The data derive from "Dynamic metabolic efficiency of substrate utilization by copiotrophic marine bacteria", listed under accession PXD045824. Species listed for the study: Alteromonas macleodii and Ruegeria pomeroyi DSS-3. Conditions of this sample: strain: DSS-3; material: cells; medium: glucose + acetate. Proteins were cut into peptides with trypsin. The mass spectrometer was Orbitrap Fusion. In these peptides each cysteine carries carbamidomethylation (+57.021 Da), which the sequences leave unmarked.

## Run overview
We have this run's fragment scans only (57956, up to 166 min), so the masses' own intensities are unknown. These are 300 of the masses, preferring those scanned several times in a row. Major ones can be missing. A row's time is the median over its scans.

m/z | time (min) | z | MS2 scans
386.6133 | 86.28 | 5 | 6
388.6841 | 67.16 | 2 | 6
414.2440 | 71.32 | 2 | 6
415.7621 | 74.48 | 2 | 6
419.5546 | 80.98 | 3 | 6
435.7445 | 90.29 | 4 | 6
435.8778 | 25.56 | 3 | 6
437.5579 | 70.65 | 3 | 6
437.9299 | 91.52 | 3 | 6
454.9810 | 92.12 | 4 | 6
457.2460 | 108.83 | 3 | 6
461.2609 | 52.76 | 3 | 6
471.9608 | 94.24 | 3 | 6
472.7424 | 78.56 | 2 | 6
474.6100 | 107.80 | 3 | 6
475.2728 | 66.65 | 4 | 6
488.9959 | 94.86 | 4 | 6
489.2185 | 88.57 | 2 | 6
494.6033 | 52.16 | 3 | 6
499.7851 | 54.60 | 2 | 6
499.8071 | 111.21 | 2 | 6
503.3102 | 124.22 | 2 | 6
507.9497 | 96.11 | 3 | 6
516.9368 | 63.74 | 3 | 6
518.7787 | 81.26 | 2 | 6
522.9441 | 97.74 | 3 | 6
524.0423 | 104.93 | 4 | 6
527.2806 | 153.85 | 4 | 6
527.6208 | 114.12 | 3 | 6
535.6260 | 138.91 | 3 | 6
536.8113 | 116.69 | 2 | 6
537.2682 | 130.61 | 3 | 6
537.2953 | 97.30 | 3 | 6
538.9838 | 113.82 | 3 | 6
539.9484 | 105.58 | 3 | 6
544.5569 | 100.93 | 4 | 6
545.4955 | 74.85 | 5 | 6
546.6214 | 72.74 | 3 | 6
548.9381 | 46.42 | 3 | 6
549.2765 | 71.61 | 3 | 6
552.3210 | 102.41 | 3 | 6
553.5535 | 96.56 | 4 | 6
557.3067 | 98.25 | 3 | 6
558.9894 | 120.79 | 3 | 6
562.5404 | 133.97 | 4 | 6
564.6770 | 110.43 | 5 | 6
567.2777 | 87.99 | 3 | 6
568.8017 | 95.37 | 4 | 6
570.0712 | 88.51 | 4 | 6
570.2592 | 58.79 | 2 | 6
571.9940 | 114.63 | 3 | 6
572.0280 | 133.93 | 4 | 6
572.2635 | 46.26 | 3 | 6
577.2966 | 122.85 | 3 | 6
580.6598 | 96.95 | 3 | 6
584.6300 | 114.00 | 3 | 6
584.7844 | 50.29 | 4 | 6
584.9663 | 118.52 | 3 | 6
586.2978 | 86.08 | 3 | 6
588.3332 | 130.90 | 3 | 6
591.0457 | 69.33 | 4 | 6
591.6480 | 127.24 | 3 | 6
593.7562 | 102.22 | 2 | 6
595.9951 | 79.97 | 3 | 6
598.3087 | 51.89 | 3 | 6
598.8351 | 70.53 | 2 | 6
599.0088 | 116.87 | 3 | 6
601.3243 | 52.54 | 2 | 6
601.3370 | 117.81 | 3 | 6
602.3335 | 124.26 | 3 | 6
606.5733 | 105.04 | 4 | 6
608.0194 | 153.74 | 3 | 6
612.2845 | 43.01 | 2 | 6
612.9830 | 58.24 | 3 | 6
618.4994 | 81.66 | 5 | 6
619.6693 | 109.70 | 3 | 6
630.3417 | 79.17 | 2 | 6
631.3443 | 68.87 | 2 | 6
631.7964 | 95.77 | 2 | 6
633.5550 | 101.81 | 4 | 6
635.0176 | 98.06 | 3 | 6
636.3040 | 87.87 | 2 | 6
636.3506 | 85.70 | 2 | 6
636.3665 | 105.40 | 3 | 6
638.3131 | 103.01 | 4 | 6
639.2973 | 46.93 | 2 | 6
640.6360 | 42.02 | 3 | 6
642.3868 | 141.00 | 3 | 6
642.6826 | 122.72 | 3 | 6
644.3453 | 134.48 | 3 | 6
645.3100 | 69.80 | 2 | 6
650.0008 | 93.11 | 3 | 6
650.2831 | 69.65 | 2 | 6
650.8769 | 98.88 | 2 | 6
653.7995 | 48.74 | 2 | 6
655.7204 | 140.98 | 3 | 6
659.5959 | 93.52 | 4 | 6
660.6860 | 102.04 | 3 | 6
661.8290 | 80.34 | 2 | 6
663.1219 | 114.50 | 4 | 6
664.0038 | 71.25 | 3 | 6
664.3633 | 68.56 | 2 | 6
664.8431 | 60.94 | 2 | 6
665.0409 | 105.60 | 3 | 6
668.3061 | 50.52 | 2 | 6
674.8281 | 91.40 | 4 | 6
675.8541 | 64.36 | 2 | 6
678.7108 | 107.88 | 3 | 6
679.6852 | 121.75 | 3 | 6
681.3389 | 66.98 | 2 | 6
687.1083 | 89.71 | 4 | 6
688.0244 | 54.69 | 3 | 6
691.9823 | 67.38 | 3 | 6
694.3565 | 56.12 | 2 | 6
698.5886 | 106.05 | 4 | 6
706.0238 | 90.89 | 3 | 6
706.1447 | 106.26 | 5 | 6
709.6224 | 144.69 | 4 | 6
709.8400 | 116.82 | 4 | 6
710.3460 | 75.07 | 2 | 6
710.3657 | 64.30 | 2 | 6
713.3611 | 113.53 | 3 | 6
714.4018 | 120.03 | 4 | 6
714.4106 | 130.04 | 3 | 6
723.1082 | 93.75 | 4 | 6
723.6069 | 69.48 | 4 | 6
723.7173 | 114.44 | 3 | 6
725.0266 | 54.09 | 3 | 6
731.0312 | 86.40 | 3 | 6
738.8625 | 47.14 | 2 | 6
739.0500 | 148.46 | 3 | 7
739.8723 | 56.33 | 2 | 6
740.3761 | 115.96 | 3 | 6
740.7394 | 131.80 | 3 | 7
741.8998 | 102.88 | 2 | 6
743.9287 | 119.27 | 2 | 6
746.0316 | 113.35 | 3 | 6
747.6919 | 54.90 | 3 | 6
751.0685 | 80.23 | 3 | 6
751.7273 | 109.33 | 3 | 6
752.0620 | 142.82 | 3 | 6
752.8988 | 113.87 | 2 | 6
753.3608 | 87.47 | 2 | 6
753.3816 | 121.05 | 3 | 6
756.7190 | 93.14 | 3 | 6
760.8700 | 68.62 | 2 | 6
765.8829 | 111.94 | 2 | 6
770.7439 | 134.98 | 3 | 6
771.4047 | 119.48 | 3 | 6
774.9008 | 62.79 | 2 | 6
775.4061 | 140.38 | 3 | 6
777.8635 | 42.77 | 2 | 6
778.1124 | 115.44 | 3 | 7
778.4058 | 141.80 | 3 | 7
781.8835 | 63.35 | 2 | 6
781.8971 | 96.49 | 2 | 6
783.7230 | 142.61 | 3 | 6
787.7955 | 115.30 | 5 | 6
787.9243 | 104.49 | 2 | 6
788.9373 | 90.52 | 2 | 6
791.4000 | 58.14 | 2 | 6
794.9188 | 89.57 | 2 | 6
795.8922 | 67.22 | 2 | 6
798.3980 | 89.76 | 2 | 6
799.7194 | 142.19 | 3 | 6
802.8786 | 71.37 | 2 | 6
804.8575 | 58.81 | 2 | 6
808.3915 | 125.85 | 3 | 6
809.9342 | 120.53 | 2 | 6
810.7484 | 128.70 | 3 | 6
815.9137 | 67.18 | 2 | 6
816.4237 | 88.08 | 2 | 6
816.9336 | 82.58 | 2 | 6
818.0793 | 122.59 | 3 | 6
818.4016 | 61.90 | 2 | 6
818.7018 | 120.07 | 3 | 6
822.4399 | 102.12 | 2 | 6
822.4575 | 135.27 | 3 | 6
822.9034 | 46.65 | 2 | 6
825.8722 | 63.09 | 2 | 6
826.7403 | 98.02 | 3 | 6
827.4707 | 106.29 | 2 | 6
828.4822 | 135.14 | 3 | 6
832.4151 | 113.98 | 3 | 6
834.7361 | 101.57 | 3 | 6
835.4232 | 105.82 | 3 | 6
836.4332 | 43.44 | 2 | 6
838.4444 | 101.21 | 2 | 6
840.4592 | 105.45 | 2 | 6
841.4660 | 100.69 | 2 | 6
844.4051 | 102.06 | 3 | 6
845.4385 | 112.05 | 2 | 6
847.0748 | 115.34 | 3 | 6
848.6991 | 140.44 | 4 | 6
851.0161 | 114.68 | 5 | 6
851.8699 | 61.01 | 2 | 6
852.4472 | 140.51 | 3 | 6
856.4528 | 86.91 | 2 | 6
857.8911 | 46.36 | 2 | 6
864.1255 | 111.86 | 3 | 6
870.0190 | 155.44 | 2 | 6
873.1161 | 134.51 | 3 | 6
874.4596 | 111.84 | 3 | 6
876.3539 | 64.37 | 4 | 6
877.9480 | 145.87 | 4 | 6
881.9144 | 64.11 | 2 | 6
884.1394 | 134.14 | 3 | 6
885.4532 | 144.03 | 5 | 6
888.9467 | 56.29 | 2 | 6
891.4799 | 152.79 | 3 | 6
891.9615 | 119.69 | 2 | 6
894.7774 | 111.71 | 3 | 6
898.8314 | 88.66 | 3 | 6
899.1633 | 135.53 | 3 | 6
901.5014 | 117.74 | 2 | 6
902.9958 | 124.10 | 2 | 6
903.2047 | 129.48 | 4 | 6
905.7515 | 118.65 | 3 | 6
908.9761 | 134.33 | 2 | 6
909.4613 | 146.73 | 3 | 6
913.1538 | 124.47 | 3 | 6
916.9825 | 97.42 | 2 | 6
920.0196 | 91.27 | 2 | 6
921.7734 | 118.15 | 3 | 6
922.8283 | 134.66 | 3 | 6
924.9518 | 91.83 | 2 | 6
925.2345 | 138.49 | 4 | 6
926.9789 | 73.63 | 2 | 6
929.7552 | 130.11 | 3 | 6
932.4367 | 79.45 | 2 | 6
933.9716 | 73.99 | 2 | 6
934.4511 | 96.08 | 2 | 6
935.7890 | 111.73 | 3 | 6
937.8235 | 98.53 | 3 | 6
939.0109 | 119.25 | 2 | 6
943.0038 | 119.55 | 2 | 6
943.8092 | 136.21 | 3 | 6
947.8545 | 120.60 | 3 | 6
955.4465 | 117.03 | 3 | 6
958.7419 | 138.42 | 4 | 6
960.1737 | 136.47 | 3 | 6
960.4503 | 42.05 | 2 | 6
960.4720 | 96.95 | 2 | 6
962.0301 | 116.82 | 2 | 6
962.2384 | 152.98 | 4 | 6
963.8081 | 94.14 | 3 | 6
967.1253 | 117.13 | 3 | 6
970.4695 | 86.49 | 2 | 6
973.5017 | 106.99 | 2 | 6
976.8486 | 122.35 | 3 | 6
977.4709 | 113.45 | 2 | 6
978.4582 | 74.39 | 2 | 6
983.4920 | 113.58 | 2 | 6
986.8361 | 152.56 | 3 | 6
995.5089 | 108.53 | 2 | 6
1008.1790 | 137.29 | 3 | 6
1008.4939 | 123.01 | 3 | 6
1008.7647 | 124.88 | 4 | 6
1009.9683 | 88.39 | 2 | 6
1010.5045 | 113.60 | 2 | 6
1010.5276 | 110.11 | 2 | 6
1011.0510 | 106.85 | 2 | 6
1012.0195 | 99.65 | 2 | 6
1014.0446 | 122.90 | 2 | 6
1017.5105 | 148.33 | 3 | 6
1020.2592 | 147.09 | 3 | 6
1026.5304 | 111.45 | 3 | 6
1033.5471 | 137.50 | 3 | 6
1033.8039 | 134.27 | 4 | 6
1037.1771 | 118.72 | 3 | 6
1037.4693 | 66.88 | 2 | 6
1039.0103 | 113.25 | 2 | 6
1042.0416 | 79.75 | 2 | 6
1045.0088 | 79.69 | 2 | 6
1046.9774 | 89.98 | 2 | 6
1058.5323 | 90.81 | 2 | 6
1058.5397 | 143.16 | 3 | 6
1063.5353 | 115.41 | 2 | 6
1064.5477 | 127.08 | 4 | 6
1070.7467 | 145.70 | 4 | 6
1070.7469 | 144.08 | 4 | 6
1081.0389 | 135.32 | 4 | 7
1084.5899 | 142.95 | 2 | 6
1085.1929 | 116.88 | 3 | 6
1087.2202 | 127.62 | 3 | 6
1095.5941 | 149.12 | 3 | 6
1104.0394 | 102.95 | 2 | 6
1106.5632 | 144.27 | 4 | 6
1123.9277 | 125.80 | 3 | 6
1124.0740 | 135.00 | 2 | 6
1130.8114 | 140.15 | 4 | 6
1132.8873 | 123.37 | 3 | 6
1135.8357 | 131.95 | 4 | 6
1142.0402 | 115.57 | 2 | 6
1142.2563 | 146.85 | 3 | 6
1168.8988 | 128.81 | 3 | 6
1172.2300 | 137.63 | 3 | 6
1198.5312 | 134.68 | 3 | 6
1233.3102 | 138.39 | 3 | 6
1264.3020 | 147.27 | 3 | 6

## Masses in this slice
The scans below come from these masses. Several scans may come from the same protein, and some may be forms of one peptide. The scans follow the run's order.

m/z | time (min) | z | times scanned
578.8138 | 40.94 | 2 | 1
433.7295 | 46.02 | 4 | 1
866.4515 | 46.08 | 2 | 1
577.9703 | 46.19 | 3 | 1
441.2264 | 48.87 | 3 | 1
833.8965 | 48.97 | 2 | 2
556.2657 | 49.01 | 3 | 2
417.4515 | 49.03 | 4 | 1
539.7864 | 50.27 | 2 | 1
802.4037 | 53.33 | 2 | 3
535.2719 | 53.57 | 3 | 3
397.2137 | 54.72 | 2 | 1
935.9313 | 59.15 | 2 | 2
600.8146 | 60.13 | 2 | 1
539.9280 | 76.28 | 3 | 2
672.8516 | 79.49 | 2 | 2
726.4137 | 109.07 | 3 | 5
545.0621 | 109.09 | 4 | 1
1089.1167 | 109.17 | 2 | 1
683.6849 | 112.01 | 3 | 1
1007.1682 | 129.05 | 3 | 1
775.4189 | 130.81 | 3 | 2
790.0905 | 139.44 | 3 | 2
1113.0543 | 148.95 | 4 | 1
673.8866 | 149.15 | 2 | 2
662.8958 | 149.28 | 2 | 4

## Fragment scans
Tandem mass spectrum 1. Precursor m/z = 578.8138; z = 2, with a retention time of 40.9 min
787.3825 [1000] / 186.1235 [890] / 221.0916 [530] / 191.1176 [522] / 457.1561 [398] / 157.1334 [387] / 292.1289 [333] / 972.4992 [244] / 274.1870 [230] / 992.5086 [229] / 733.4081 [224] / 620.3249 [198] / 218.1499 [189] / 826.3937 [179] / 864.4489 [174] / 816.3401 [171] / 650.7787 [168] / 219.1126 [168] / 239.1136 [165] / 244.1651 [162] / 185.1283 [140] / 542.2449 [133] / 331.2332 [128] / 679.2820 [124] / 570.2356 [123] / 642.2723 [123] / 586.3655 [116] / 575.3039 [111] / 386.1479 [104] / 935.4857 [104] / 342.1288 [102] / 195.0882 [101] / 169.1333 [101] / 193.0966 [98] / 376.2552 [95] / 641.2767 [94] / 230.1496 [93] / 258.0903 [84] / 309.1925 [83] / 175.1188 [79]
Candidate peptides:
- ALGKPDEDIAK - 0.99
Protein: Putative NAD(P)H nitroreductase (SPO0935, Q5LUW7)
Fragment matches: a2 (157.1334), b2 (185.1283), y2 (218.1499), y3 (331.2332), PDE internal (342.1288), PDED internal (457.1561), y5 (575.3039), PDEDIA internal (641.2767), y7 (787.3825), b8 (826.3937), y9 (972.4992), b10-18 (992.5086)

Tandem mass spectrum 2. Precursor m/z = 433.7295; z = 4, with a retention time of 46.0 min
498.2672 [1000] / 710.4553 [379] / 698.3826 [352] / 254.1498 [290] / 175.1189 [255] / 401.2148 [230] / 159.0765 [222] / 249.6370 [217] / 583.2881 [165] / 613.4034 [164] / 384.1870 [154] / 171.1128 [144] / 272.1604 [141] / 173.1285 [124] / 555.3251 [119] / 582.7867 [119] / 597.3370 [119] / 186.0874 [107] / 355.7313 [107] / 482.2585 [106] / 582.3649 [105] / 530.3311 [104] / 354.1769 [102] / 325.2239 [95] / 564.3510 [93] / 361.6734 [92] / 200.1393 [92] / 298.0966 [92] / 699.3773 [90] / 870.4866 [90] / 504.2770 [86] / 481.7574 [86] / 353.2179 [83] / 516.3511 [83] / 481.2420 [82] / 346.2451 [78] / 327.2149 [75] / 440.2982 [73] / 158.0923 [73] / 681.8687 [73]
Candidate peptides:
- SANPANAVHCPPGLAKK - 0.99
Protein: Excinuclease ABC subunit A (SPO2213a, V5V0K4)
Fragment matches: b2 (159.0765), y3 (346.2451), ANPA internal (354.1769), y7(2+) (355.7313), y9(2+) (504.2770), y5 (516.3511), PPGLAK internal (564.3510), y6 (613.4034), y13(2+) (681.8687), y7 (710.4553), y8 (870.4866)

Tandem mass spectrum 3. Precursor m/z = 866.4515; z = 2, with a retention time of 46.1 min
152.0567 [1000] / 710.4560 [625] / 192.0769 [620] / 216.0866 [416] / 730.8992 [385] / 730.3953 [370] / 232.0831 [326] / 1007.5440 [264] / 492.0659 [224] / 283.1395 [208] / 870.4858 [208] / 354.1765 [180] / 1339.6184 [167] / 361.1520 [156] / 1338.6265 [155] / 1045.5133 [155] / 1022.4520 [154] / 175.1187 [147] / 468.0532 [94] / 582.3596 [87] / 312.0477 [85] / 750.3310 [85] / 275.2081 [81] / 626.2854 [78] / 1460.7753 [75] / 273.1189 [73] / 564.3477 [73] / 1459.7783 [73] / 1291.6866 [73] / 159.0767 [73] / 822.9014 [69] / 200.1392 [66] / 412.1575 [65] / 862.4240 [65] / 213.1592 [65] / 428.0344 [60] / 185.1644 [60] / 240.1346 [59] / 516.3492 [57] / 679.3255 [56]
The same neutral mass as scan 2, at another charge and at about the same time. Recurring here: scan 2's b2, y5, y7 and y8.
Candidate peptides:
- SANPANAVHCPPGLAKK - 0.99
Protein: Excinuclease ABC subunit A (SPO2213a, V5V0K4)
Fragment matches: b2 (159.0767), b3 (273.1189), y2 (275.2081), ANP internal (283.1395), ANPA internal (354.1765), y5 (516.3492), PPGLAK internal (564.3477), b7 (626.2854), y7 (710.4560), y14(2+) (730.3953), y14(2+) 13C (730.8992), b9 (862.4240), y8 (870.4858), y9 (1007.5440), b10 (1022.4520), y12 (1291.6866), y14 (1459.7783), y14 13C (1460.7753)

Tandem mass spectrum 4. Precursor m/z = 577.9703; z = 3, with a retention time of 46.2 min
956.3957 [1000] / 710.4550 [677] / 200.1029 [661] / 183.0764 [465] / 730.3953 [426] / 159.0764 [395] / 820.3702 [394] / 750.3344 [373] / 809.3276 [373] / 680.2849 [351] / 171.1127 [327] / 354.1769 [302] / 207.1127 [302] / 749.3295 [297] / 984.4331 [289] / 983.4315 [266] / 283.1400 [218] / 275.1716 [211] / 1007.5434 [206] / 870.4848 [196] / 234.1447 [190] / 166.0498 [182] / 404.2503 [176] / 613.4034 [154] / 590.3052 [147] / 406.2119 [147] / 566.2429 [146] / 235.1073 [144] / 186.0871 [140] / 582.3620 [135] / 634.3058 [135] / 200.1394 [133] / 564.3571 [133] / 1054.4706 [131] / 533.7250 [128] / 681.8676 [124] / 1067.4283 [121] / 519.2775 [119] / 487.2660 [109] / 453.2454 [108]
The same neutral mass as scan 2, at another charge and at about the same time. The peaks in common include that scan's b2, y6, y7, y8 and y13(2+).
Candidate peptides:
- SANPANAVHCPPGLAKK - 0.90
Protein: Excinuclease ABC subunit A (SPO2213a, V5V0K4)
Fragment matches: b2 (159.0764), ANP internal (283.1400), ANPA internal (354.1769), PANAV internal (453.2454), y14(3+) (487.2660), PANAVH internal (590.3052), y6 (613.4034), y13(2+) (681.8676), y7 (710.4550), y14(2+) (730.3953), y8 (870.4848), y9 (1007.5434)
Further peaks fit a co-eluting peptide: AQFENCMGAK/2 at m/z 578.25, with b2 (200.1029), y3 (275.1716), y4 (406.2119), y5 (566.2429), y6 (680.2849), y7 (809.3276), y8 (956.3957)

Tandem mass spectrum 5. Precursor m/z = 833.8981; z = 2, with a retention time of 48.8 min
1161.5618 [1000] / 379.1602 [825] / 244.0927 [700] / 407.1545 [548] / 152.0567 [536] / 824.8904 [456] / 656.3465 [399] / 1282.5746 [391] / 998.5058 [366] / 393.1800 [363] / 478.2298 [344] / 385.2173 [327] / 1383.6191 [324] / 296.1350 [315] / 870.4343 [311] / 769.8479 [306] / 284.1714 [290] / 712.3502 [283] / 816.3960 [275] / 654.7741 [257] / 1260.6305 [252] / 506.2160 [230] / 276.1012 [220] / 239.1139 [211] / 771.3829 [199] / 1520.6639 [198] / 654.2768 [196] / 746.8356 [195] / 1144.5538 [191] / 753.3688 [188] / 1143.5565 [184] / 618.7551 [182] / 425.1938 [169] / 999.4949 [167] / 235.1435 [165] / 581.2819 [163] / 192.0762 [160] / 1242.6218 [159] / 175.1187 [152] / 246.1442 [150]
Candidate peptides:
- AGDYVYQVDRDTHK - 0.99
Protein: Excinuclease ABC subunit A (SPO2213a, V5V0K4)
Fragment matches: TH internal (239.1139), b3 (244.0927), y2 (284.1714), a4 (379.1602), y3 (385.2173), b4 (407.1545), a5 (478.2298), b5 (506.2160), y9(2+) (581.2819), y5 (656.3465), y11(2+) (712.3502), y6-18 (753.3688), y6 (771.3829), precursor-18(2+) (824.8904), y7 (870.4343), y8 (998.5058), y9-18 (1143.5565), y9-17 (1144.5538), y9 (1161.5618), y10-18 (1242.6218), y10 (1260.6305), b11 (1282.5746), b12 (1383.6191), b13 (1520.6639)

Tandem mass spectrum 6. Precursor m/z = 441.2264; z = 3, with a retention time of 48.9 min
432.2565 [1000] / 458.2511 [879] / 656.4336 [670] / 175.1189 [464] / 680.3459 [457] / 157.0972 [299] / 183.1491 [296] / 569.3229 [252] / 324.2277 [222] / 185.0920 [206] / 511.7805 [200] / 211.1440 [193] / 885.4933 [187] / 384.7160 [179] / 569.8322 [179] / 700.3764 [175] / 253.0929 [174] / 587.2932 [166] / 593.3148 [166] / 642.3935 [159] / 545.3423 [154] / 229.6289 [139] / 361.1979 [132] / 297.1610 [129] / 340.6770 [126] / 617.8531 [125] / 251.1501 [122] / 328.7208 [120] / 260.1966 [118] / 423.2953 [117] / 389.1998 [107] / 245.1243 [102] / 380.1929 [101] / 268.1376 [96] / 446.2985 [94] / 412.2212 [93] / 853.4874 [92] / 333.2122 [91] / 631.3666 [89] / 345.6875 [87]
Candidate peptides:
- SPDHGKLEPWR - 0.99
Protein: Putative NAD(P)H nitroreductase (SPO0935, Q5LUW7)
Fragment matches: a2 (157.0972), y1 (175.1189), b2 (185.0920), y3(2+) (229.6289), y2 (361.1979), y3 (458.2511), y8(2+) (511.7805), y4 (587.2932), y5 (700.3764), y7 (885.4933)

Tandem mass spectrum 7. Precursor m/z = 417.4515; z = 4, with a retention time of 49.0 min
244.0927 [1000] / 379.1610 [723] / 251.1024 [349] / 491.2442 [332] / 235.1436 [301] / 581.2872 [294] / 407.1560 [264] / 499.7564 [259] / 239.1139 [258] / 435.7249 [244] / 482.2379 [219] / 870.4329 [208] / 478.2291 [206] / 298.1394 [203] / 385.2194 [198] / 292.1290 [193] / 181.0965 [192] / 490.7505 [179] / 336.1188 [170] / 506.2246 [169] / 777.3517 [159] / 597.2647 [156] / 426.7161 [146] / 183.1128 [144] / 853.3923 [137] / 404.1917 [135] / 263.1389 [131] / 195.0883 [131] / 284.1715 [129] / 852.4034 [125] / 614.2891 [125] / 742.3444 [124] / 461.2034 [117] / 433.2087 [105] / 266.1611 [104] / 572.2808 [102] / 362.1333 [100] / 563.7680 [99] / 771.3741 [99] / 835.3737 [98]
Same neutral mass as scan 5, at another charge and at about the same time. Recurring here: scan 5's b3, b4, b5, y2, y3, y6 and y9(2+).
Candidate peptides:
- AGDYVYQVDRDTHK - 0.99
Protein: Excinuclease ABC subunit A (SPO2213a, V5V0K4)
Fragment matches: YV-28 internal (235.1436), TH internal (239.1139), b3 (244.0927), YV internal (263.1389), y2-18 (266.1611), y2 (284.1715), YQ internal (292.1290), GDY internal (336.1188), a4 (379.1610), y3 (385.2194), b4 (407.1560), y7-18(2+) (426.7161), y7(2+) (435.7249), a5 (478.2291), y4-18 (482.2379), y8-18(2+) (490.7505), y8-17(2+) (491.2442), y8(2+) (499.7564), b5 (506.2246), y9-18(2+) (572.2808), y9(2+) (581.2872), y6 (771.3741)

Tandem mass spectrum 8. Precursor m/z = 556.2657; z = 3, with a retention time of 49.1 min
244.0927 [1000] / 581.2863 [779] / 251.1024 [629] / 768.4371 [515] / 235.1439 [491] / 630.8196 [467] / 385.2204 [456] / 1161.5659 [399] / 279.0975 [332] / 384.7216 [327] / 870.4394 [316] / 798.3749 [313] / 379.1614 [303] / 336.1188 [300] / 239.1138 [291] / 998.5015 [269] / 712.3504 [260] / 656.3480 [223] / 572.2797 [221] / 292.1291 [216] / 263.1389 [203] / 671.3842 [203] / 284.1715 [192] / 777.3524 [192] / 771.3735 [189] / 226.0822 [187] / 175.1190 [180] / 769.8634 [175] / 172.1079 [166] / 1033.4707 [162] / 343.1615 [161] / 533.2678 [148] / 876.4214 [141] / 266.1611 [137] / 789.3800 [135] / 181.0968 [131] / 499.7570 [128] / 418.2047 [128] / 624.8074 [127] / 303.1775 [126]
Same neutral mass as scan 7, at another charge and at about the same time. Shared peaks include that scan's b3, y2, y3, y6, y8(2+) and y9(2+).
Candidate peptides:
- AGDYVYQVDRDTHK - 0.99
Protein: Excinuclease ABC subunit A (SPO2213a, V5V0K4)
Fragment matches: b3-18 (226.0822), YV-28 internal (235.1439), TH internal (239.1138), b3 (244.0927), DY-28 internal (251.1024), YV internal (263.1389), y2-18 (266.1611), DY internal (279.0975), y2 (284.1715), YQ internal (292.1291), GDY internal (336.1188), QVD internal (343.1615), y3 (385.2204), y8(2+) (499.7570), y9-18(2+) (572.2797), y9(2+) (581.2863), y10(2+) (630.8196), y5 (656.3480), y11(2+) (712.3504), y12(2+) (769.8634), y6 (771.3735), y13(2+) (798.3749), y7 (870.4394), y8 (998.5015), y9 (1161.5659)

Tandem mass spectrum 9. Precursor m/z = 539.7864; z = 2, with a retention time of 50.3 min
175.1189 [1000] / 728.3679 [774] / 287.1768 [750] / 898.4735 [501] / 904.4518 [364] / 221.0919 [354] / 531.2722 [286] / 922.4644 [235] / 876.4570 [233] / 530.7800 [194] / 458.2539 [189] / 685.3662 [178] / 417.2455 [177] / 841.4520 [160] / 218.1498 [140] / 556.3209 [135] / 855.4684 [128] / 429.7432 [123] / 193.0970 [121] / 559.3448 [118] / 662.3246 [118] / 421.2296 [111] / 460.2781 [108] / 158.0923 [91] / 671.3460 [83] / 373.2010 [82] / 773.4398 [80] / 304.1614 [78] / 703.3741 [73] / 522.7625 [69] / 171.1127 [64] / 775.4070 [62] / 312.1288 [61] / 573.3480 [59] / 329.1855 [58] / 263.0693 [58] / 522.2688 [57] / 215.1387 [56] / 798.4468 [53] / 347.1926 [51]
Candidate peptides:
- YGIGDRIER - 0.99
Protein: Excinuclease ABC subunit A (SPO2213a, V5V0K4)
Fragment matches: y1-17 (158.0923), GI internal (171.1127), y1 (175.1189), a2 (193.0970), b2 (221.0919), y4(2+) (287.1768), y2 (304.1614), y6(2+) (373.2010), y3 (417.2455), y7-17(2+) (421.2296), y7(2+) (429.7432), y8(2+) (458.2539), precursor-18(2+) (530.7800), precursor-17(2+) (531.2722), y4-17 (556.3209), y4 (573.3480), b6 (662.3246), y5-17 (671.3460), y6-17 (728.3679), b7 (775.4070), y7-17 (841.4520), a8 (876.4570), y8-17 (898.4735), b8 (904.4518)
Further peaks fit a co-eluting peptide: GTM[Oxidation]DVVLEAK/2 at m/z 539.78, with y2 (218.1498), y3 (347.1926), y4 (460.2781), y5 (559.3448), y7 (773.4398)

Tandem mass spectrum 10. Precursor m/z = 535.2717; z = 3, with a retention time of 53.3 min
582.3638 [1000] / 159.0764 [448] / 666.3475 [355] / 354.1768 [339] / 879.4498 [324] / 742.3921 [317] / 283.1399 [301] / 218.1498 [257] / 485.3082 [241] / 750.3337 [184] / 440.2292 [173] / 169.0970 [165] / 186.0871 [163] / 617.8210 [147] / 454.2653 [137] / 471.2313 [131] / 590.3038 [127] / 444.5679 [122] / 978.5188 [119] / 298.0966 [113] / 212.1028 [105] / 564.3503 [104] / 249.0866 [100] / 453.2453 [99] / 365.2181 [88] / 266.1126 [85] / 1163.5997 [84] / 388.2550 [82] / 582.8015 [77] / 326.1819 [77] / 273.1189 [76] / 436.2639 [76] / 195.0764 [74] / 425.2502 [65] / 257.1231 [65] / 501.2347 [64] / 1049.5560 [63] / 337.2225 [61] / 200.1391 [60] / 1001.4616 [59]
Compared with scan 3, the neutral mass is about 128.10 Da lighter. The peaks in common include that scan's b2 and b3. Moved by the same mass: that scan's y5 to 388.2550 (y4 here), y7 to 582.3638 (y6 here), y8 to 742.3921 (y7 here), y9 to 879.4498 (y8 here), y12 to 1163.5997 (y11 here).
Candidate peptides:
- SANPANAVHCPPGLAK - 0.99
Protein: Excinuclease ABC subunit A (SPO2213a, V5V0K4)
Fragment matches: b2 (159.0764), PA internal (169.0970), AN internal (186.0871), y2-18 (200.1391), NP internal (212.1028), y2 (218.1498), ANA internal (257.1231), b3 (273.1189), ANP internal (283.1399), HC internal (298.0966), ANPA internal (354.1768), PPGL internal (365.2181), y4 (388.2550), y8(2+) (440.2292), y13(3+) (444.5679), PANAV internal (453.2453), y5 (485.3082), y6 (582.3638), PANAVH internal (590.3038), y12(2+) (617.8210), y13(2+) (666.3475), y7 (742.3921), y8 (879.4498), y9 (978.5188), y10 (1049.5560), y11 (1163.5997)

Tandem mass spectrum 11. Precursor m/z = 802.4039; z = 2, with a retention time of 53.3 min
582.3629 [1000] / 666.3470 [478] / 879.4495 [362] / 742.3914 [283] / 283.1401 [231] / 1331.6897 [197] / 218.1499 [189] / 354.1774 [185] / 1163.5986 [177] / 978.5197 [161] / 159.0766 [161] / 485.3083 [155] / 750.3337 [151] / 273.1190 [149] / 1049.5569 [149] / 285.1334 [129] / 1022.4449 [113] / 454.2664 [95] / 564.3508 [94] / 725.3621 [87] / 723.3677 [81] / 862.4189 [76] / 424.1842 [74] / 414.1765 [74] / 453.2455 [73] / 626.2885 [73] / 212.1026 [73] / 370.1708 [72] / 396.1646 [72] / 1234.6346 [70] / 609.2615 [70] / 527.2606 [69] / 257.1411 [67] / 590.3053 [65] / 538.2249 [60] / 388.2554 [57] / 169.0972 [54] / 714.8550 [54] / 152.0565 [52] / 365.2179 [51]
The same neutral mass as scan 10, at another charge and at about the same time. Shared peaks include scan 10's y5, y6, y7, y8, y9, y10, y11 and y13(2+).
Candidate peptides:
- SANPANAVHCPPGLAK - 0.99
Protein: Excinuclease ABC subunit A (SPO2213a, V5V0K4)
Fragment matches: b2 (159.0766), PA internal (169.0972), NP internal (212.1026), y2 (218.1499), b3 (273.1190), ANP internal (283.1401), ANPA internal (354.1774), PPGL internal (365.2179), b4 (370.1708), y4 (388.2554), b5-17 (424.1842), PANAV internal (453.2455), y5 (485.3083), b6-17 (538.2249), y6 (582.3629), PANAVH internal (590.3053), b7-17 (609.2615), b7 (626.2885), y13(2+) (666.3470), y14-17(2+) (714.8550), y14(2+) (723.3677), b8 (725.3621), y7 (742.3914), b9 (862.4189), y8 (879.4495), y9 (978.5197), b10 (1022.4449), y10 (1049.5569), y11 (1163.5986), y12 (1234.6346), y13 (1331.6897)

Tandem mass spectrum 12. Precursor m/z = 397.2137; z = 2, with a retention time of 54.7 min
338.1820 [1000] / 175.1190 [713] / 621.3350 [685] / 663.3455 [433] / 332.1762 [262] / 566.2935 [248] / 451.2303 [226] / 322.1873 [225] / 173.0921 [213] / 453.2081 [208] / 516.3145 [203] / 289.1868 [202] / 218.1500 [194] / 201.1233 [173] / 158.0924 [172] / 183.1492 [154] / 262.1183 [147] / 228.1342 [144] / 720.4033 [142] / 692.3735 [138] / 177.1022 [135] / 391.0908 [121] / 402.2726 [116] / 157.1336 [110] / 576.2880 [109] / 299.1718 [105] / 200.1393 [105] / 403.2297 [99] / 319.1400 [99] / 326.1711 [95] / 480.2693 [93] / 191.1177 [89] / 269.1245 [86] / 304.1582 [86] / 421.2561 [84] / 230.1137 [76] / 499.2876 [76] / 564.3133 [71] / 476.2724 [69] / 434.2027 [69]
Candidate peptides:
- TAGLFER - 0.99
Protein: Precorrin-2 C20-methyltransferase (cobI, Q5LPI2)
Fragment matches: y1-17 (158.0924), b2 (173.0921), y1 (175.1190), b3 (230.1137), y2 (304.1582), y3-17 (434.2027), y3 (451.2303), y4 (564.3133), y5 (621.3350), y6 (692.3735)

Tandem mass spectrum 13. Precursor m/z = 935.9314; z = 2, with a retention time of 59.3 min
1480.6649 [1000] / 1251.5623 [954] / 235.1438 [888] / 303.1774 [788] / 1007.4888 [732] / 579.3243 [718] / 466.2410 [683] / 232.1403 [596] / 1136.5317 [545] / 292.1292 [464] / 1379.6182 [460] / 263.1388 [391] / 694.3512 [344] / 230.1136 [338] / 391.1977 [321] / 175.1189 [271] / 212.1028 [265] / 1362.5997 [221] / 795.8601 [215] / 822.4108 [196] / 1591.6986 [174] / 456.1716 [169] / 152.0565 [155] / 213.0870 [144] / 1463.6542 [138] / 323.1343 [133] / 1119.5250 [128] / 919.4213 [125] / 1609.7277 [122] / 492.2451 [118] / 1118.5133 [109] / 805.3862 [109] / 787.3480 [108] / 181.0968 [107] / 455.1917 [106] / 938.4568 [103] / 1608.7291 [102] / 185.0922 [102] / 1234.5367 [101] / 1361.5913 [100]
Candidate peptides:
- VYQTQDEANQDLYAGR - 0.99
Protein: Polar amino acid uptake family ABC transporter, periplasmic substrate-binding protein (SPOA0069, Q5LLF8)
Fragment matches: y1 (175.1189), QT-18 internal (212.1028), QT internal (230.1136), y2 (232.1403), a2 (235.1438), b2 (263.1388), YQ internal (292.1292), y3 (303.1774), b3 (391.1977), y4 (466.2410), b4 (492.2451), y5 (579.3243), y6 (694.3512), y14-18(2+) (795.8601), y7-17 (805.3862), y7 (822.4108), y8-17 (919.4213), y9 (1007.4888), y10-18 (1118.5133), y10-18 13C (1119.5250), y10 (1136.5317), y11-17 (1234.5367), y11 (1251.5623), y12-17 (1362.5997), y12 (1379.6182), y13 (1480.6649), y14-17 (1591.6986), y14 (1608.7291), y14 13C (1609.7277)

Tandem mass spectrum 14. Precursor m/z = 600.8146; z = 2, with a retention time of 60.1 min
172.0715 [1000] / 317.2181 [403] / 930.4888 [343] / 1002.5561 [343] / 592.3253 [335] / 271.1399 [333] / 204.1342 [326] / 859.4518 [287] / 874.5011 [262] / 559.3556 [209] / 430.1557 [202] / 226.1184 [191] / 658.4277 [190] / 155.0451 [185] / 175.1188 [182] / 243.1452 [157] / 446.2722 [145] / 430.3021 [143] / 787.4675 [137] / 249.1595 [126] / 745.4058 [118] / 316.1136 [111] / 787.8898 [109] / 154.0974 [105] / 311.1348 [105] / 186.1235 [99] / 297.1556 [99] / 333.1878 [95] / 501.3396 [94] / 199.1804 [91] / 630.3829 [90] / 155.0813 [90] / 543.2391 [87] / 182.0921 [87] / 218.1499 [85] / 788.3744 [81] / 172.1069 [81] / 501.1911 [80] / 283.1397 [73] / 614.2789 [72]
Candidate peptides:
- GNVANDEAILGK - 0.99
Protein: Polar amino acid uptake family ABC transporter, periplasmic substrate-binding protein (SPOA0069, Q5LLF8)
Fragment matches: b2-17 (155.0451), b2 (172.0715), y2-18 (186.1235), y2 (204.1342), a3 (243.1452), b3 (271.1399), DEA internal (316.1136), y3 (317.2181), ANDE internal (430.1557), y4 (430.3021), y5 (501.3396), y6 (630.3829), y7 (745.4058), y8 (859.4518), y9 (930.4888)

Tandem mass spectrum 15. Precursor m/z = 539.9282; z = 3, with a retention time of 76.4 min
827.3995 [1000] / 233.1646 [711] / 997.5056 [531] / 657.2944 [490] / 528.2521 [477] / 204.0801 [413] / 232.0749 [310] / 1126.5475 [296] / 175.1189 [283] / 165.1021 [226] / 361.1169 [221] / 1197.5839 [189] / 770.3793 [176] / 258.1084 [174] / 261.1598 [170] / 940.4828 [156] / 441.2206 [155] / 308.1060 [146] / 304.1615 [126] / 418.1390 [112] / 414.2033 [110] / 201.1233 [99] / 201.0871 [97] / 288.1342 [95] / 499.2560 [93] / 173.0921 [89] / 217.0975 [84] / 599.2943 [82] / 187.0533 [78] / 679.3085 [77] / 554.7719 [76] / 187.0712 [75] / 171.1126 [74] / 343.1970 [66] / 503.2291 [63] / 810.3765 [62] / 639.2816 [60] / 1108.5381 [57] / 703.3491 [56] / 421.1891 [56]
Candidate peptides:
- IFCAEGLGLESHER - 0.99
Protein: Putative NAD(P)H nitroreductase (SPO0935, Q5LUW7)
Fragment matches: GL internal (171.1126), AE-28 internal (173.0921), y1 (175.1189), EG internal (187.0712), AE internal (201.0871), CA-28 internal (204.0801), CA internal (232.0749), a2 (233.1646), AEG internal (258.1084), b2 (261.1598), y2 (304.1615), FC internal (308.1060), CAE internal (361.1169), y7(2+) (414.2033), CAEG internal (418.1390), b3 (421.1891), y3 (441.2206), y9(2+) (499.2560), y4 (528.2521), y10-18(2+) (554.7719), y11(2+) (599.2943), y5-18 (639.2816), y5 (657.2944), y12(2+) (679.3085), y6 (770.3793), y7-17 (810.3765), y7 (827.3995), y8 (940.4828), y9 (997.5056), y10-18 (1108.5381), y10 (1126.5475), y11 (1197.5839)

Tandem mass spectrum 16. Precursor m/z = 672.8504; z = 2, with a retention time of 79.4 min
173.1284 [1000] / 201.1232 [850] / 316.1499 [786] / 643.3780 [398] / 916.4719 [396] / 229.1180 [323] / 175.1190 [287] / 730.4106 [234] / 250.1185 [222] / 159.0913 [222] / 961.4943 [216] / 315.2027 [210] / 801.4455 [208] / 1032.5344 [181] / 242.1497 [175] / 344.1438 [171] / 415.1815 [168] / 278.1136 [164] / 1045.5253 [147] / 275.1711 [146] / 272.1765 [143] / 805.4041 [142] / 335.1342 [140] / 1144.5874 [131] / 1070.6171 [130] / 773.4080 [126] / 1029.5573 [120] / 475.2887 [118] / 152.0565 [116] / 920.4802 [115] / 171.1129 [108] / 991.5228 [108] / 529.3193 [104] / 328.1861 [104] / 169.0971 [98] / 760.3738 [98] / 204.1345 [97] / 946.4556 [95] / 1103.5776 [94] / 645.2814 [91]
Candidate peptides:
- SLDIDASPASLAGK - 0.99
Protein: Polar amino acid uptake family ABC transporter, periplasmic substrate-binding protein (SPOA0069, Q5LLF8)
Fragment matches: PA internal (169.0971), a2 (173.1284), b2 (201.1232), y2 (204.1345), LD internal (229.1180), LAG internal (242.1497), y3 (275.1711), b3 (316.1499), DID internal (344.1438), DIDA internal (415.1815), y5 (475.2887), y7 (643.3780), y8 (730.4106), y9 (801.4455), y10 (916.4719), y11 (1029.5573), y12 (1144.5874)

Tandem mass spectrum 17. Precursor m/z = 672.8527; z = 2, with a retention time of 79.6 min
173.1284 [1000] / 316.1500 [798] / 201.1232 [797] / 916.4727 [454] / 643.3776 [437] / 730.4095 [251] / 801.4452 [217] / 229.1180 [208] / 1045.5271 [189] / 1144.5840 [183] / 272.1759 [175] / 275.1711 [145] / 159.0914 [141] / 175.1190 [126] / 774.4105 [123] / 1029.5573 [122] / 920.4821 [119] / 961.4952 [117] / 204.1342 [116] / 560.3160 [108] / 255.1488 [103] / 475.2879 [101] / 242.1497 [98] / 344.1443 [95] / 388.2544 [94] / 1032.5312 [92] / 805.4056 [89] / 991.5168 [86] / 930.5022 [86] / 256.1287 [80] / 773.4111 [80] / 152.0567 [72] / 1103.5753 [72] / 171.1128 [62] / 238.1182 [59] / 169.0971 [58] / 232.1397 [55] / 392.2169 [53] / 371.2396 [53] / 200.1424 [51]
Same precursor as scan 16 and at about the same time. The peaks in common include scan 16's y3, y5, y7, y8, y9, y10, y11 and y12.
Candidate peptides:
- SLDIDASPASLAGK - 0.99
Protein: Polar amino acid uptake family ABC transporter, periplasmic substrate-binding protein (SPOA0069, Q5LLF8)
Fragment matches: PA internal (169.0971), a2 (173.1284), b2 (201.1232), y2 (204.1342), LD internal (229.1180), ASP-18 internal (238.1182), LAG internal (242.1497), ASP internal (256.1287), y3 (275.1711), b3 (316.1500), DID internal (344.1443), y4 (388.2544), y9-18(2+) (392.2169), y5 (475.2879), y7 (643.3776), y8 (730.4095), y9 (801.4452), y10 (916.4727), y11 (1029.5573), y12 (1144.5840)

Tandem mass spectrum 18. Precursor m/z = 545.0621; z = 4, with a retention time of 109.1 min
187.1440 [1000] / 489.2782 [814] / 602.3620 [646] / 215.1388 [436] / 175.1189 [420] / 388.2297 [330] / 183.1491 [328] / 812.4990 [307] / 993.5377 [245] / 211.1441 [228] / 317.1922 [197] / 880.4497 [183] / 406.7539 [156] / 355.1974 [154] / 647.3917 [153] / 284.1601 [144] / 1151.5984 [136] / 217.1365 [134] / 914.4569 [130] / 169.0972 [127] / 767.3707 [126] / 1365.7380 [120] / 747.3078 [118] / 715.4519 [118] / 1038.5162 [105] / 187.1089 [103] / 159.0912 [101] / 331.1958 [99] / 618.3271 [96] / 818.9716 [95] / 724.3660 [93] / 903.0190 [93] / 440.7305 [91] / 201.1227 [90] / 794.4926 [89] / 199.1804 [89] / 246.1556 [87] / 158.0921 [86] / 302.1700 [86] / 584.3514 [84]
Candidate peptides:
- TLSAPAPSREELLPILTAAAR - 0.99
Protein: Putative NAD(P)H nitroreductase (SPO0935, Q5LUW7)
Fragment matches: y1-17 (158.0921), AP internal (169.0972), y1 (175.1189), LP-28 internal (183.1491), a2 (187.1440), LS internal (201.1227), LP internal (211.1441), b2 (215.1388), y2 (246.1556), b3-18 (284.1601), b3 (302.1700), y3 (317.1922), b4-18 (355.1974), y4 (388.2297), y8(2+) (406.7539), y5 (489.2782), y6 (602.3620), y7 (715.4519), y8-18 (794.4926), y8 (812.4990), y15(2+) (818.9716), y17(2+) (903.0190), b13 (1365.7380)

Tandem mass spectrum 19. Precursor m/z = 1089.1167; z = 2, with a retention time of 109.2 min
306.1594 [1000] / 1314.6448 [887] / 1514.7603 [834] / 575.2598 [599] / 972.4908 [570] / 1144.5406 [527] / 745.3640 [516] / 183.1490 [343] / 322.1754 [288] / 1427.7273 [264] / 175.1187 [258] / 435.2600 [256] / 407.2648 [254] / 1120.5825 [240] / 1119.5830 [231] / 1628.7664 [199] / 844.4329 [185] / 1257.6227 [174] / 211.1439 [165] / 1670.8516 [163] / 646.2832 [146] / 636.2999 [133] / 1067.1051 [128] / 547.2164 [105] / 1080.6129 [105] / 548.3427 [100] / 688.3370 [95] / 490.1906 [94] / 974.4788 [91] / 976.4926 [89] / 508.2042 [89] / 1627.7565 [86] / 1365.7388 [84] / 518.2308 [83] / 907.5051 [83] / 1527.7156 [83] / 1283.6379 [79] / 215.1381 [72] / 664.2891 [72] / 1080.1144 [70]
Same neutral mass as scan 18, in a different charge state and at about the same time. Recurring here: that scan's b2, b13 and y1.
Candidate peptides:
- TLSAPAPSREELLPILTAAAR - 0.60
Protein: Putative NAD(P)H nitroreductase (SPO0935, Q5LUW7), if the peptide is right
Fragment matches: y1 (175.1187), b2 (215.1381), precursor-18(2+) (1080.1144), precursor-17(2+) (1080.6129), b13 (1365.7388)

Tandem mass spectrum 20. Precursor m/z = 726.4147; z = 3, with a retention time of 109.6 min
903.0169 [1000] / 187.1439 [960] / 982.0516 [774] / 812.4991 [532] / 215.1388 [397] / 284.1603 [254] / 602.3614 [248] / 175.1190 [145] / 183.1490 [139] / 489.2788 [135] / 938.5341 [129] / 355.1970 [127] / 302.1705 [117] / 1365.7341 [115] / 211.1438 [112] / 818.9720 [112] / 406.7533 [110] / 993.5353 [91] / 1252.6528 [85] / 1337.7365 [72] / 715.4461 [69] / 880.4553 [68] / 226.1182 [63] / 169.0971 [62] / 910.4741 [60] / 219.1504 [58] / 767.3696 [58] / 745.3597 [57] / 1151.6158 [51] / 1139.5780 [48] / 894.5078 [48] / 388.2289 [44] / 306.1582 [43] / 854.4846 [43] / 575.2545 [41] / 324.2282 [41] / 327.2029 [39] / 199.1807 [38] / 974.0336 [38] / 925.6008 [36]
The same neutral mass as scan 18, at another charge. The peaks in common include that scan's y4, y5, y6, y7, y8, y8(2+), y15(2+) and y17(2+).
Candidate peptides:
- TLSAPAPSREELLPILTAAAR - 0.99
Protein: Putative NAD(P)H nitroreductase (SPO0935, Q5LUW7)
Fragment matches: AP internal (169.0971), y1 (175.1190), LP-28 internal (183.1490), a2 (187.1439), LP internal (211.1438), b2 (215.1388), b3-18 (284.1603), b3 (302.1705), LLP internal (324.2282), b4-18 (355.1970), y4 (388.2289), y8(2+) (406.7533), y5 (489.2788), y6 (602.3614), y7 (715.4461), y8 (812.4991), y15(2+) (818.9720), y16(2+) (854.4846), y17-17(2+) (894.5078), y17(2+) (903.0169), y18(2+) (938.5341), y19(2+) (982.0516), b11 (1139.5780), b12 (1252.6528), a13 (1337.7365), b13 (1365.7341)

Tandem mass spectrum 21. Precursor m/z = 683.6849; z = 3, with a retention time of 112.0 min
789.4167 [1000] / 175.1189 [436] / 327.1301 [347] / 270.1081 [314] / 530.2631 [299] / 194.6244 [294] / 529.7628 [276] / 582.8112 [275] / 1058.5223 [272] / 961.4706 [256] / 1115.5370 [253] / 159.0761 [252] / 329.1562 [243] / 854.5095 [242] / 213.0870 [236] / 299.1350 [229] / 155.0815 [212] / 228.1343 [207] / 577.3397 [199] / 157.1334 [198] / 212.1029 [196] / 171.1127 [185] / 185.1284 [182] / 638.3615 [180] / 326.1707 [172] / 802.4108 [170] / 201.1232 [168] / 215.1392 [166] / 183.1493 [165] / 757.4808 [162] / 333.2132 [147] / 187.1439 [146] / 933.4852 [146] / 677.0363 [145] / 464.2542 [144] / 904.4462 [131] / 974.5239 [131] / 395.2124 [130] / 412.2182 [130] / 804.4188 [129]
Candidate peptides:
- SAGTIYGLGLGPGDPDLMSVK picked at isotope +1 - 0.90
Protein: Precorrin-2 C20-methyltransferase (cobI, Q5LPI2)
Fragment matches: b2 (159.0761), GPG internal (212.1029), GLG internal (228.1343), PGD internal (270.1081), b4-18 (299.1350), PDL internal (326.1707), GPGD internal (327.1301), y3 (333.2132), y7(2+) (395.2124), b5-18 (412.2182), y4 (464.2542), y10(2+) (529.7628), y10(2+) 13C (530.2631), y5 (577.3397), y7 (789.4167), b9-18 (802.4108), y8 (904.4462), y9 (961.4706), y10 (1058.5223), y11 (1115.5370)

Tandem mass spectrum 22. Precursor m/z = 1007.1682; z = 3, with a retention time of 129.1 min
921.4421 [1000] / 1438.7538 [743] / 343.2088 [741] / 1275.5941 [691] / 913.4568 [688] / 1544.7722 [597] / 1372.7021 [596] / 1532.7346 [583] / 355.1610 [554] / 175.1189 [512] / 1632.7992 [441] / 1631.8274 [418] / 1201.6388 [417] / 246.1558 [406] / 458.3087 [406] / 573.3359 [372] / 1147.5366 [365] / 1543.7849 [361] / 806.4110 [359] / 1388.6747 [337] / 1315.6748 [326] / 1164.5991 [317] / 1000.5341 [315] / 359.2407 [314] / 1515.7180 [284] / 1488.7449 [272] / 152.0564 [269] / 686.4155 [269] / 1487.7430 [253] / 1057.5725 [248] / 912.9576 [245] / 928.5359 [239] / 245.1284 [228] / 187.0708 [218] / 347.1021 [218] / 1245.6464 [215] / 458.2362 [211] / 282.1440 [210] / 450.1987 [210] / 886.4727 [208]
Candidate peptides:
- DALGAAHGLDPEQIVCGNGSEELLDVIAR - 0.99
Protein: Aminotransferase family protein (SPO1468, Q5LTE6)
Fragment matches: y1 (175.1189), b2 (187.0708), y2 (246.1558), b3-18 (282.1440), PEQ internal (355.1610), y3 (359.2407), y4 (458.3087), y5 (573.3359), y6 (686.4155), b9 (806.4110), b10 (921.4421), y8 (928.5359), b12 (1147.5366), y11 (1201.6388), b13 (1275.5941), y12 (1315.6748), y13 (1372.7021), b14 (1388.6747), b15 (1487.7430), b15 13C (1488.7449), y14-17 (1515.7180), y14 (1532.7346)
Further peaks fit a co-eluting peptide: ADCPFVWIGDPAHLPSGTPVTLLDDPAR/3 at m/z 1006.50, with y3 (343.2088), b3 (347.1021), y4 (458.2362), y14 (1438.7538)

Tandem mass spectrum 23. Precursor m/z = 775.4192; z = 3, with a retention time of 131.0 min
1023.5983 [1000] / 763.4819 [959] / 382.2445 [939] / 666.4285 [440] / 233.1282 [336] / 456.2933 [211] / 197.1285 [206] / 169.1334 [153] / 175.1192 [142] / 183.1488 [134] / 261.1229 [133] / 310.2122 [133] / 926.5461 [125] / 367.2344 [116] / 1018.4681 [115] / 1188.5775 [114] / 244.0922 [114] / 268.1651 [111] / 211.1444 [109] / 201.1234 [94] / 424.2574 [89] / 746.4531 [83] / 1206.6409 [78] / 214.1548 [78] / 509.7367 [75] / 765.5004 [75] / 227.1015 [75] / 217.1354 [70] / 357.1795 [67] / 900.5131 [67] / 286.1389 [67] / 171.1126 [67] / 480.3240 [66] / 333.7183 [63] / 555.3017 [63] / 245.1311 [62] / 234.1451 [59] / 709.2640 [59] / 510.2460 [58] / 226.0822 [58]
Candidate peptides:
- GLPVINMGYNELPYPPLPAIR - 0.99
Protein: Aminotransferase family protein (SPO1468, Q5LTE6)
Fragment matches: PV-28 internal (169.1334), b2 (171.1126), y1 (175.1192), LP-28 internal (183.1488), PV internal (197.1285), LP internal (211.1444), NE-18 internal (226.0822), PY-28 internal (233.1282), NE internal (244.0922), PY internal (261.1229), b3 (268.1651), LPV internal (310.2122), y6(2+) (333.7183), NEL internal (357.1795), b4 (367.2344), y7(2+) (382.2445), PVIN internal (424.2574), y4 (456.2933), y6 (666.4285), y7-17 (746.4531), y7 (763.4819), y8 (926.5461), y9 (1023.5983), b11 (1188.5775)

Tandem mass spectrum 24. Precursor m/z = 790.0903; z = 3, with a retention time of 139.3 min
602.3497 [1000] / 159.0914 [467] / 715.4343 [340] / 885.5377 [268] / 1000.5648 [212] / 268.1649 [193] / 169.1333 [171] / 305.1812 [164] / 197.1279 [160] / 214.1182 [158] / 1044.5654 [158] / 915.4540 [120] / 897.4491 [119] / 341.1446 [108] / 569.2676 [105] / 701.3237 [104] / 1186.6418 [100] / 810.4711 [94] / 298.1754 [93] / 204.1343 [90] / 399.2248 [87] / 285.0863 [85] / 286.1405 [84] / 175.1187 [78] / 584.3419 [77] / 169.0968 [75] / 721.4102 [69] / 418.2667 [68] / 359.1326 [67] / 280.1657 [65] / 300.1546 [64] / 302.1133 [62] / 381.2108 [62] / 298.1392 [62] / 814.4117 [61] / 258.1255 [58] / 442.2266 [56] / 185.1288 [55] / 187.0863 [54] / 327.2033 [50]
Candidate peptides:
- AAALDCVLTPVAWDGIIPSLTGK - 0.99
Protein: Polar amino acid uptake family ABC transporter, periplasmic substrate-binding protein (SPOA0069, Q5LLF8)
Fragment matches: Imm-W (159.0914), PV-28 internal (169.1333), AL internal (185.1288), PV internal (197.1279), y2 (204.1343), b3 (214.1182), AW internal (258.1255), PVA internal (268.1649), TPV-18 internal (280.1657), DGI internal (286.1405), TPV internal (298.1754), ALD internal (300.1546), WD internal (302.1133), y3 (305.1812), b4 (327.2033), WDG internal (359.1326), DGII internal (399.2248), y4 (418.2667), b5 (442.2266), PVAWD internal (569.2676), y6-18 (584.3419), y6 (602.3497), b7 (701.3237), y7 (715.4343), b8 (814.4117), y9 (885.5377), b9-18 (897.4491), b9 (915.4540), y10 (1000.5648), y11 (1186.6418)

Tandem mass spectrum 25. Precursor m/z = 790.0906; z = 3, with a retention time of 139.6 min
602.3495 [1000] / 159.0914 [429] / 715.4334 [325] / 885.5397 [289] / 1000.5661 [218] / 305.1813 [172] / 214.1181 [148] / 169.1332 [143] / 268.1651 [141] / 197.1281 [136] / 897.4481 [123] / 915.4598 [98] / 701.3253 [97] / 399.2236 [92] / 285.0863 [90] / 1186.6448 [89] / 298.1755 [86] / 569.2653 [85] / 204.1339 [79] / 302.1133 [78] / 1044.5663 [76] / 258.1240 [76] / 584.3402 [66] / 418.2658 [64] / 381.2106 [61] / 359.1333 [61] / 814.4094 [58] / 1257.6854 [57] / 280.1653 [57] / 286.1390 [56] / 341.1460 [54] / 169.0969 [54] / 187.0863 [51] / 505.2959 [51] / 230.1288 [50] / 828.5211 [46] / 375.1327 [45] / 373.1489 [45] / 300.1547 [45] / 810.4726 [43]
The same precursor as scan 24 and at about the same time. Recurring here: scan 24's y2, y3, y4, y6, y7, y9, y10 and y11.
Candidate peptides:
- AAALDCVLTPVAWDGIIPSLTGK - 0.99
Protein: Polar amino acid uptake family ABC transporter, periplasmic substrate-binding protein (SPOA0069, Q5LLF8)
Fragment matches: Imm-W (159.0914), PV-28 internal (169.1332), PV internal (197.1281), y2 (204.1339), b3 (214.1181), AW-28 internal (230.1288), AW internal (258.1240), PVA internal (268.1651), TPV-18 internal (280.1653), DGI internal (286.1390), TPV internal (298.1755), ALD internal (300.1547), WD internal (302.1133), y3 (305.1813), WDG internal (359.1333), AWD internal (373.1489), DCV internal (375.1327), DGII internal (399.2236), y4 (418.2658), y5 (505.2959), y6-18 (584.3402), y6 (602.3495), b7 (701.3253), y7 (715.4334), b8 (814.4094), y8 (828.5211), y9 (885.5397), b9-18 (897.4481), b9 (915.4598), y10 (1000.5661), y11 (1186.6448), y12 (1257.6854)

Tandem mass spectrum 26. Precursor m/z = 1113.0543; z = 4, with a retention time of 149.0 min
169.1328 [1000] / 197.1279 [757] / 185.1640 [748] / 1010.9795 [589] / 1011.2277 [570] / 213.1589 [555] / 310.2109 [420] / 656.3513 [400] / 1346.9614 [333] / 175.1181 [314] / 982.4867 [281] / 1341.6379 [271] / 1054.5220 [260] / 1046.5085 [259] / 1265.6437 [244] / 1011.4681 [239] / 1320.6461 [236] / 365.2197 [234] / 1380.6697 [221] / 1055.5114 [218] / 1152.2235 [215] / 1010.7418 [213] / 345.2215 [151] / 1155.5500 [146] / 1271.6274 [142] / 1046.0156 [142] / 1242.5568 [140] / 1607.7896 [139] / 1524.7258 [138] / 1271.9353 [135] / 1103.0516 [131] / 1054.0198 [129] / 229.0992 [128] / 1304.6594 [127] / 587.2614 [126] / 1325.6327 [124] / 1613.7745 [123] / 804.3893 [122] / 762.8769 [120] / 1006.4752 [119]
Candidate peptides: not identified

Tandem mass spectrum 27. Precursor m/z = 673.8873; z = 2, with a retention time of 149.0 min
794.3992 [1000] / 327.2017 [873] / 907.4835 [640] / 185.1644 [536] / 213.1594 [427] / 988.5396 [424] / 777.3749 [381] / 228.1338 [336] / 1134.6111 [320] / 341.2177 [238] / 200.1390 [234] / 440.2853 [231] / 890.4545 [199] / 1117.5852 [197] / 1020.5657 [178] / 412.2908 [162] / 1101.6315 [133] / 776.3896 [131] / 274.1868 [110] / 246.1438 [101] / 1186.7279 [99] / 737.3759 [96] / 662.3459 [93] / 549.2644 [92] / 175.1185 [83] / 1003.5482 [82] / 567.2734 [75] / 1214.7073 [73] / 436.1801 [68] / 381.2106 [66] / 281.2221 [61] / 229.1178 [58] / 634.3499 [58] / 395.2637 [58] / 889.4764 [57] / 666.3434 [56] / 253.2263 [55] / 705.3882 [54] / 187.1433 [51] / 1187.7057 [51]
Candidate peptides:
- VLNLIGAVADILN and a sodium ion in place of a proton (+21.982 Da), position not fixed by the fragments - 0.90
Protein: Excinuclease ABC subunit A (SPO2213a, V5V0K4)
Fragment matches: a2 (185.1644), b2 (213.1594), y2-18 (228.1338), y2-17 (229.1178), y2 (246.1438), b3 (327.2017), y3-18 (341.2177), a4 (412.2908), b4 (440.2853), y5-18 (549.2644), y5 (567.2734), y6 (666.3434), y7 (737.3759), y8-18 (776.3896), y8-17 (777.3749), y8 (794.3992), y9-18 (889.4764), y9-17 (890.4545), y9 (907.4835), b10 (988.5396), y10-17 (1003.5482), y10 (1020.5657), b11 (1101.6315), y11-17 (1117.5852), y11 (1134.6111), b12 (1214.7073)

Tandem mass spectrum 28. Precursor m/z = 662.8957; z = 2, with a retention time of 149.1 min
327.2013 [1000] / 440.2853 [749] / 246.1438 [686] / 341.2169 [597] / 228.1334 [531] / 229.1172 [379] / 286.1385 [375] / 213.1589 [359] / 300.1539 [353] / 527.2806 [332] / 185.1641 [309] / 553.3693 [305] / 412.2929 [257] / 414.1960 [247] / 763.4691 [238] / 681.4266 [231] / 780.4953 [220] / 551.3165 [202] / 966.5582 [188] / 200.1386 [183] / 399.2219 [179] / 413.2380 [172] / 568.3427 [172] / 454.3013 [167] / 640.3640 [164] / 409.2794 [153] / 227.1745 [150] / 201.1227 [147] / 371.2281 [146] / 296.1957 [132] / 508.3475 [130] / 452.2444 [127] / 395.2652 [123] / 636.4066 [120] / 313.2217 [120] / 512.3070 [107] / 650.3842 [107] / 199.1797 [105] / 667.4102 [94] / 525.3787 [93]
Compared with scan 27, the neutral mass is about 21.98 Da lighter. Shared peaks include scan 27's b2, b3, b4 and y2. Shifted by that mass: scan 27's b10 to 966.5582.
Candidate peptides:
- VLNLIGAVADILN - 0.99
Protein: Excinuclease ABC subunit A (SPO2213a, V5V0K4)
Fragment matches: a2 (185.1641), LI-28 internal (199.1797), b2 (213.1589), LI internal (227.1745), y2-18 (228.1334), y2-17 (229.1172), y2 (246.1438), VAD internal (286.1385), ADI internal (300.1539), b3 (327.2013), y3-18 (341.2169), VADI internal (399.2219), a4 (412.2929), ADIL internal (413.2380), b4 (440.2853), LNLI internal (454.3013), y5-18 (527.2806), b5 (553.3693), b7 (681.4266), b8-17 (763.4691), b8 (780.4953), b10 (966.5582)

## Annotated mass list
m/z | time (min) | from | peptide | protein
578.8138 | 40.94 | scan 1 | ALGKPDEDIAK | Putative NAD(P)H nitroreductase (Q5LUW7)
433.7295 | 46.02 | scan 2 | SANPANAVHCPPGLAKK | Excinuclease ABC subunit A (V5V0K4)
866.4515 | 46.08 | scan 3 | SANPANAVHCPPGLAKK | Excinuclease ABC subunit A (V5V0K4)
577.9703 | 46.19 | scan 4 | SANPANAVHCPPGLAKK | Excinuclease ABC subunit A (V5V0K4)
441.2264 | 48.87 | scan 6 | SPDHGKLEPWR | Putative NAD(P)H nitroreductase (Q5LUW7)
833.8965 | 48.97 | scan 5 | AGDYVYQVDRDTHK | Excinuclease ABC subunit A (V5V0K4)
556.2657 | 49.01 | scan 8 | AGDYVYQVDRDTHK | Excinuclease ABC subunit A (V5V0K4)
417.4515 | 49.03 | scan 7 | AGDYVYQVDRDTHK | Excinuclease ABC subunit A (V5V0K4)
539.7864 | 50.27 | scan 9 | YGIGDRIER | Excinuclease ABC subunit A (V5V0K4)
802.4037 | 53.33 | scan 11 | SANPANAVHCPPGLAK | Excinuclease ABC subunit A (V5V0K4)
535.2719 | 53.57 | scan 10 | SANPANAVHCPPGLAK | Excinuclease ABC subunit A (V5V0K4)
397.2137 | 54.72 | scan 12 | TAGLFER | cobI
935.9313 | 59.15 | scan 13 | VYQTQDEANQDLYAGR | Polar amino acid uptake family ABC transporter, periplasmic substrate-binding protein (Q5LLF8)
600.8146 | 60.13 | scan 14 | GNVANDEAILGK | Polar amino acid uptake family ABC transporter, periplasmic substrate-binding protein (Q5LLF8)
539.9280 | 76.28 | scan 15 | IFCAEGLGLESHER | Putative NAD(P)H nitroreductase (Q5LUW7)
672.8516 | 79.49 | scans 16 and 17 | SLDIDASPASLAGK | Polar amino acid uptake family ABC transporter, periplasmic substrate-binding protein (Q5LLF8)
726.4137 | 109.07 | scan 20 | TLSAPAPSREELLPILTAAAR | Putative NAD(P)H nitroreductase (Q5LUW7)
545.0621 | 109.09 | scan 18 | TLSAPAPSREELLPILTAAAR | Putative NAD(P)H nitroreductase (Q5LUW7)
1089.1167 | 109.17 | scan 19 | TLSAPAPSREELLPILTAAAR (uncertain) | Putative NAD(P)H nitroreductase (Q5LUW7), if the peptide is right
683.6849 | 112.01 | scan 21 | SAGTIYGLGLGPGDPDLMSVK picked at isotope +1 | cobI
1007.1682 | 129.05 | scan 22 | DALGAAHGLDPEQIVCGNGSEELLDVIAR | Aminotransferase family protein (Q5LTE6)
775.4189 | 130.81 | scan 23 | GLPVINMGYNELPYPPLPAIR | Aminotransferase family protein (Q5LTE6)
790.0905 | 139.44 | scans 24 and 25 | AAALDCVLTPVAWDGIIPSLTGK | Polar amino acid uptake family ABC transporter, periplasmic substrate-binding protein (Q5LLF8)
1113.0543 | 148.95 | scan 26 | unknown | -
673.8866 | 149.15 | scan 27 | VLNLIGAVADILN, carrying a sodium ion in place of a proton (+21.982 Da) at an undetermined site | Excinuclease ABC subunit A (V5V0K4)
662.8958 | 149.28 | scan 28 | VLNLIGAVADILN | Excinuclease ABC subunit A (V5V0K4)

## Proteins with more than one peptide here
- Scans 1, 6, 15, 18 and 20: 4 peptides of Putative NAD(P)H nitroreductase (SPO0935, Q5LUW7). These scans cover residues 22-53, 75-85 and 148-161 of its 192 residues. Scan 19 may belong here too.
- Scans 2, 3, 4, 5, 7, 8, 9, 10, 11, 27 and 28: 5 peptides of Excinuclease ABC subunit A (SPO2213a, V5V0K4). These scans cover residues 44-60, 74-82 and 104-130 of its 130 residues.
- Scans 12 and 21: 2 peptides of Precorrin-2 C20-methyltransferase (cobI, Q5LPI2). These scans cover residues 2-22 and 196-202 of its 242 residues.
- Scans 13, 14, 16, 17, 24 and 25: 4 peptides of Polar amino acid uptake family ABC transporter, periplasmic substrate-binding protein (SPOA0069, Q5LLF8). These scans cover residues 61-83, 120-133, 158-173 and 200-211 of its 256 residues.
- Scans 22 and 23: 2 peptides of Aminotransferase family protein (SPO1468, Q5LTE6). These scans cover residues 23-43 and 66-94 of its 362 residues.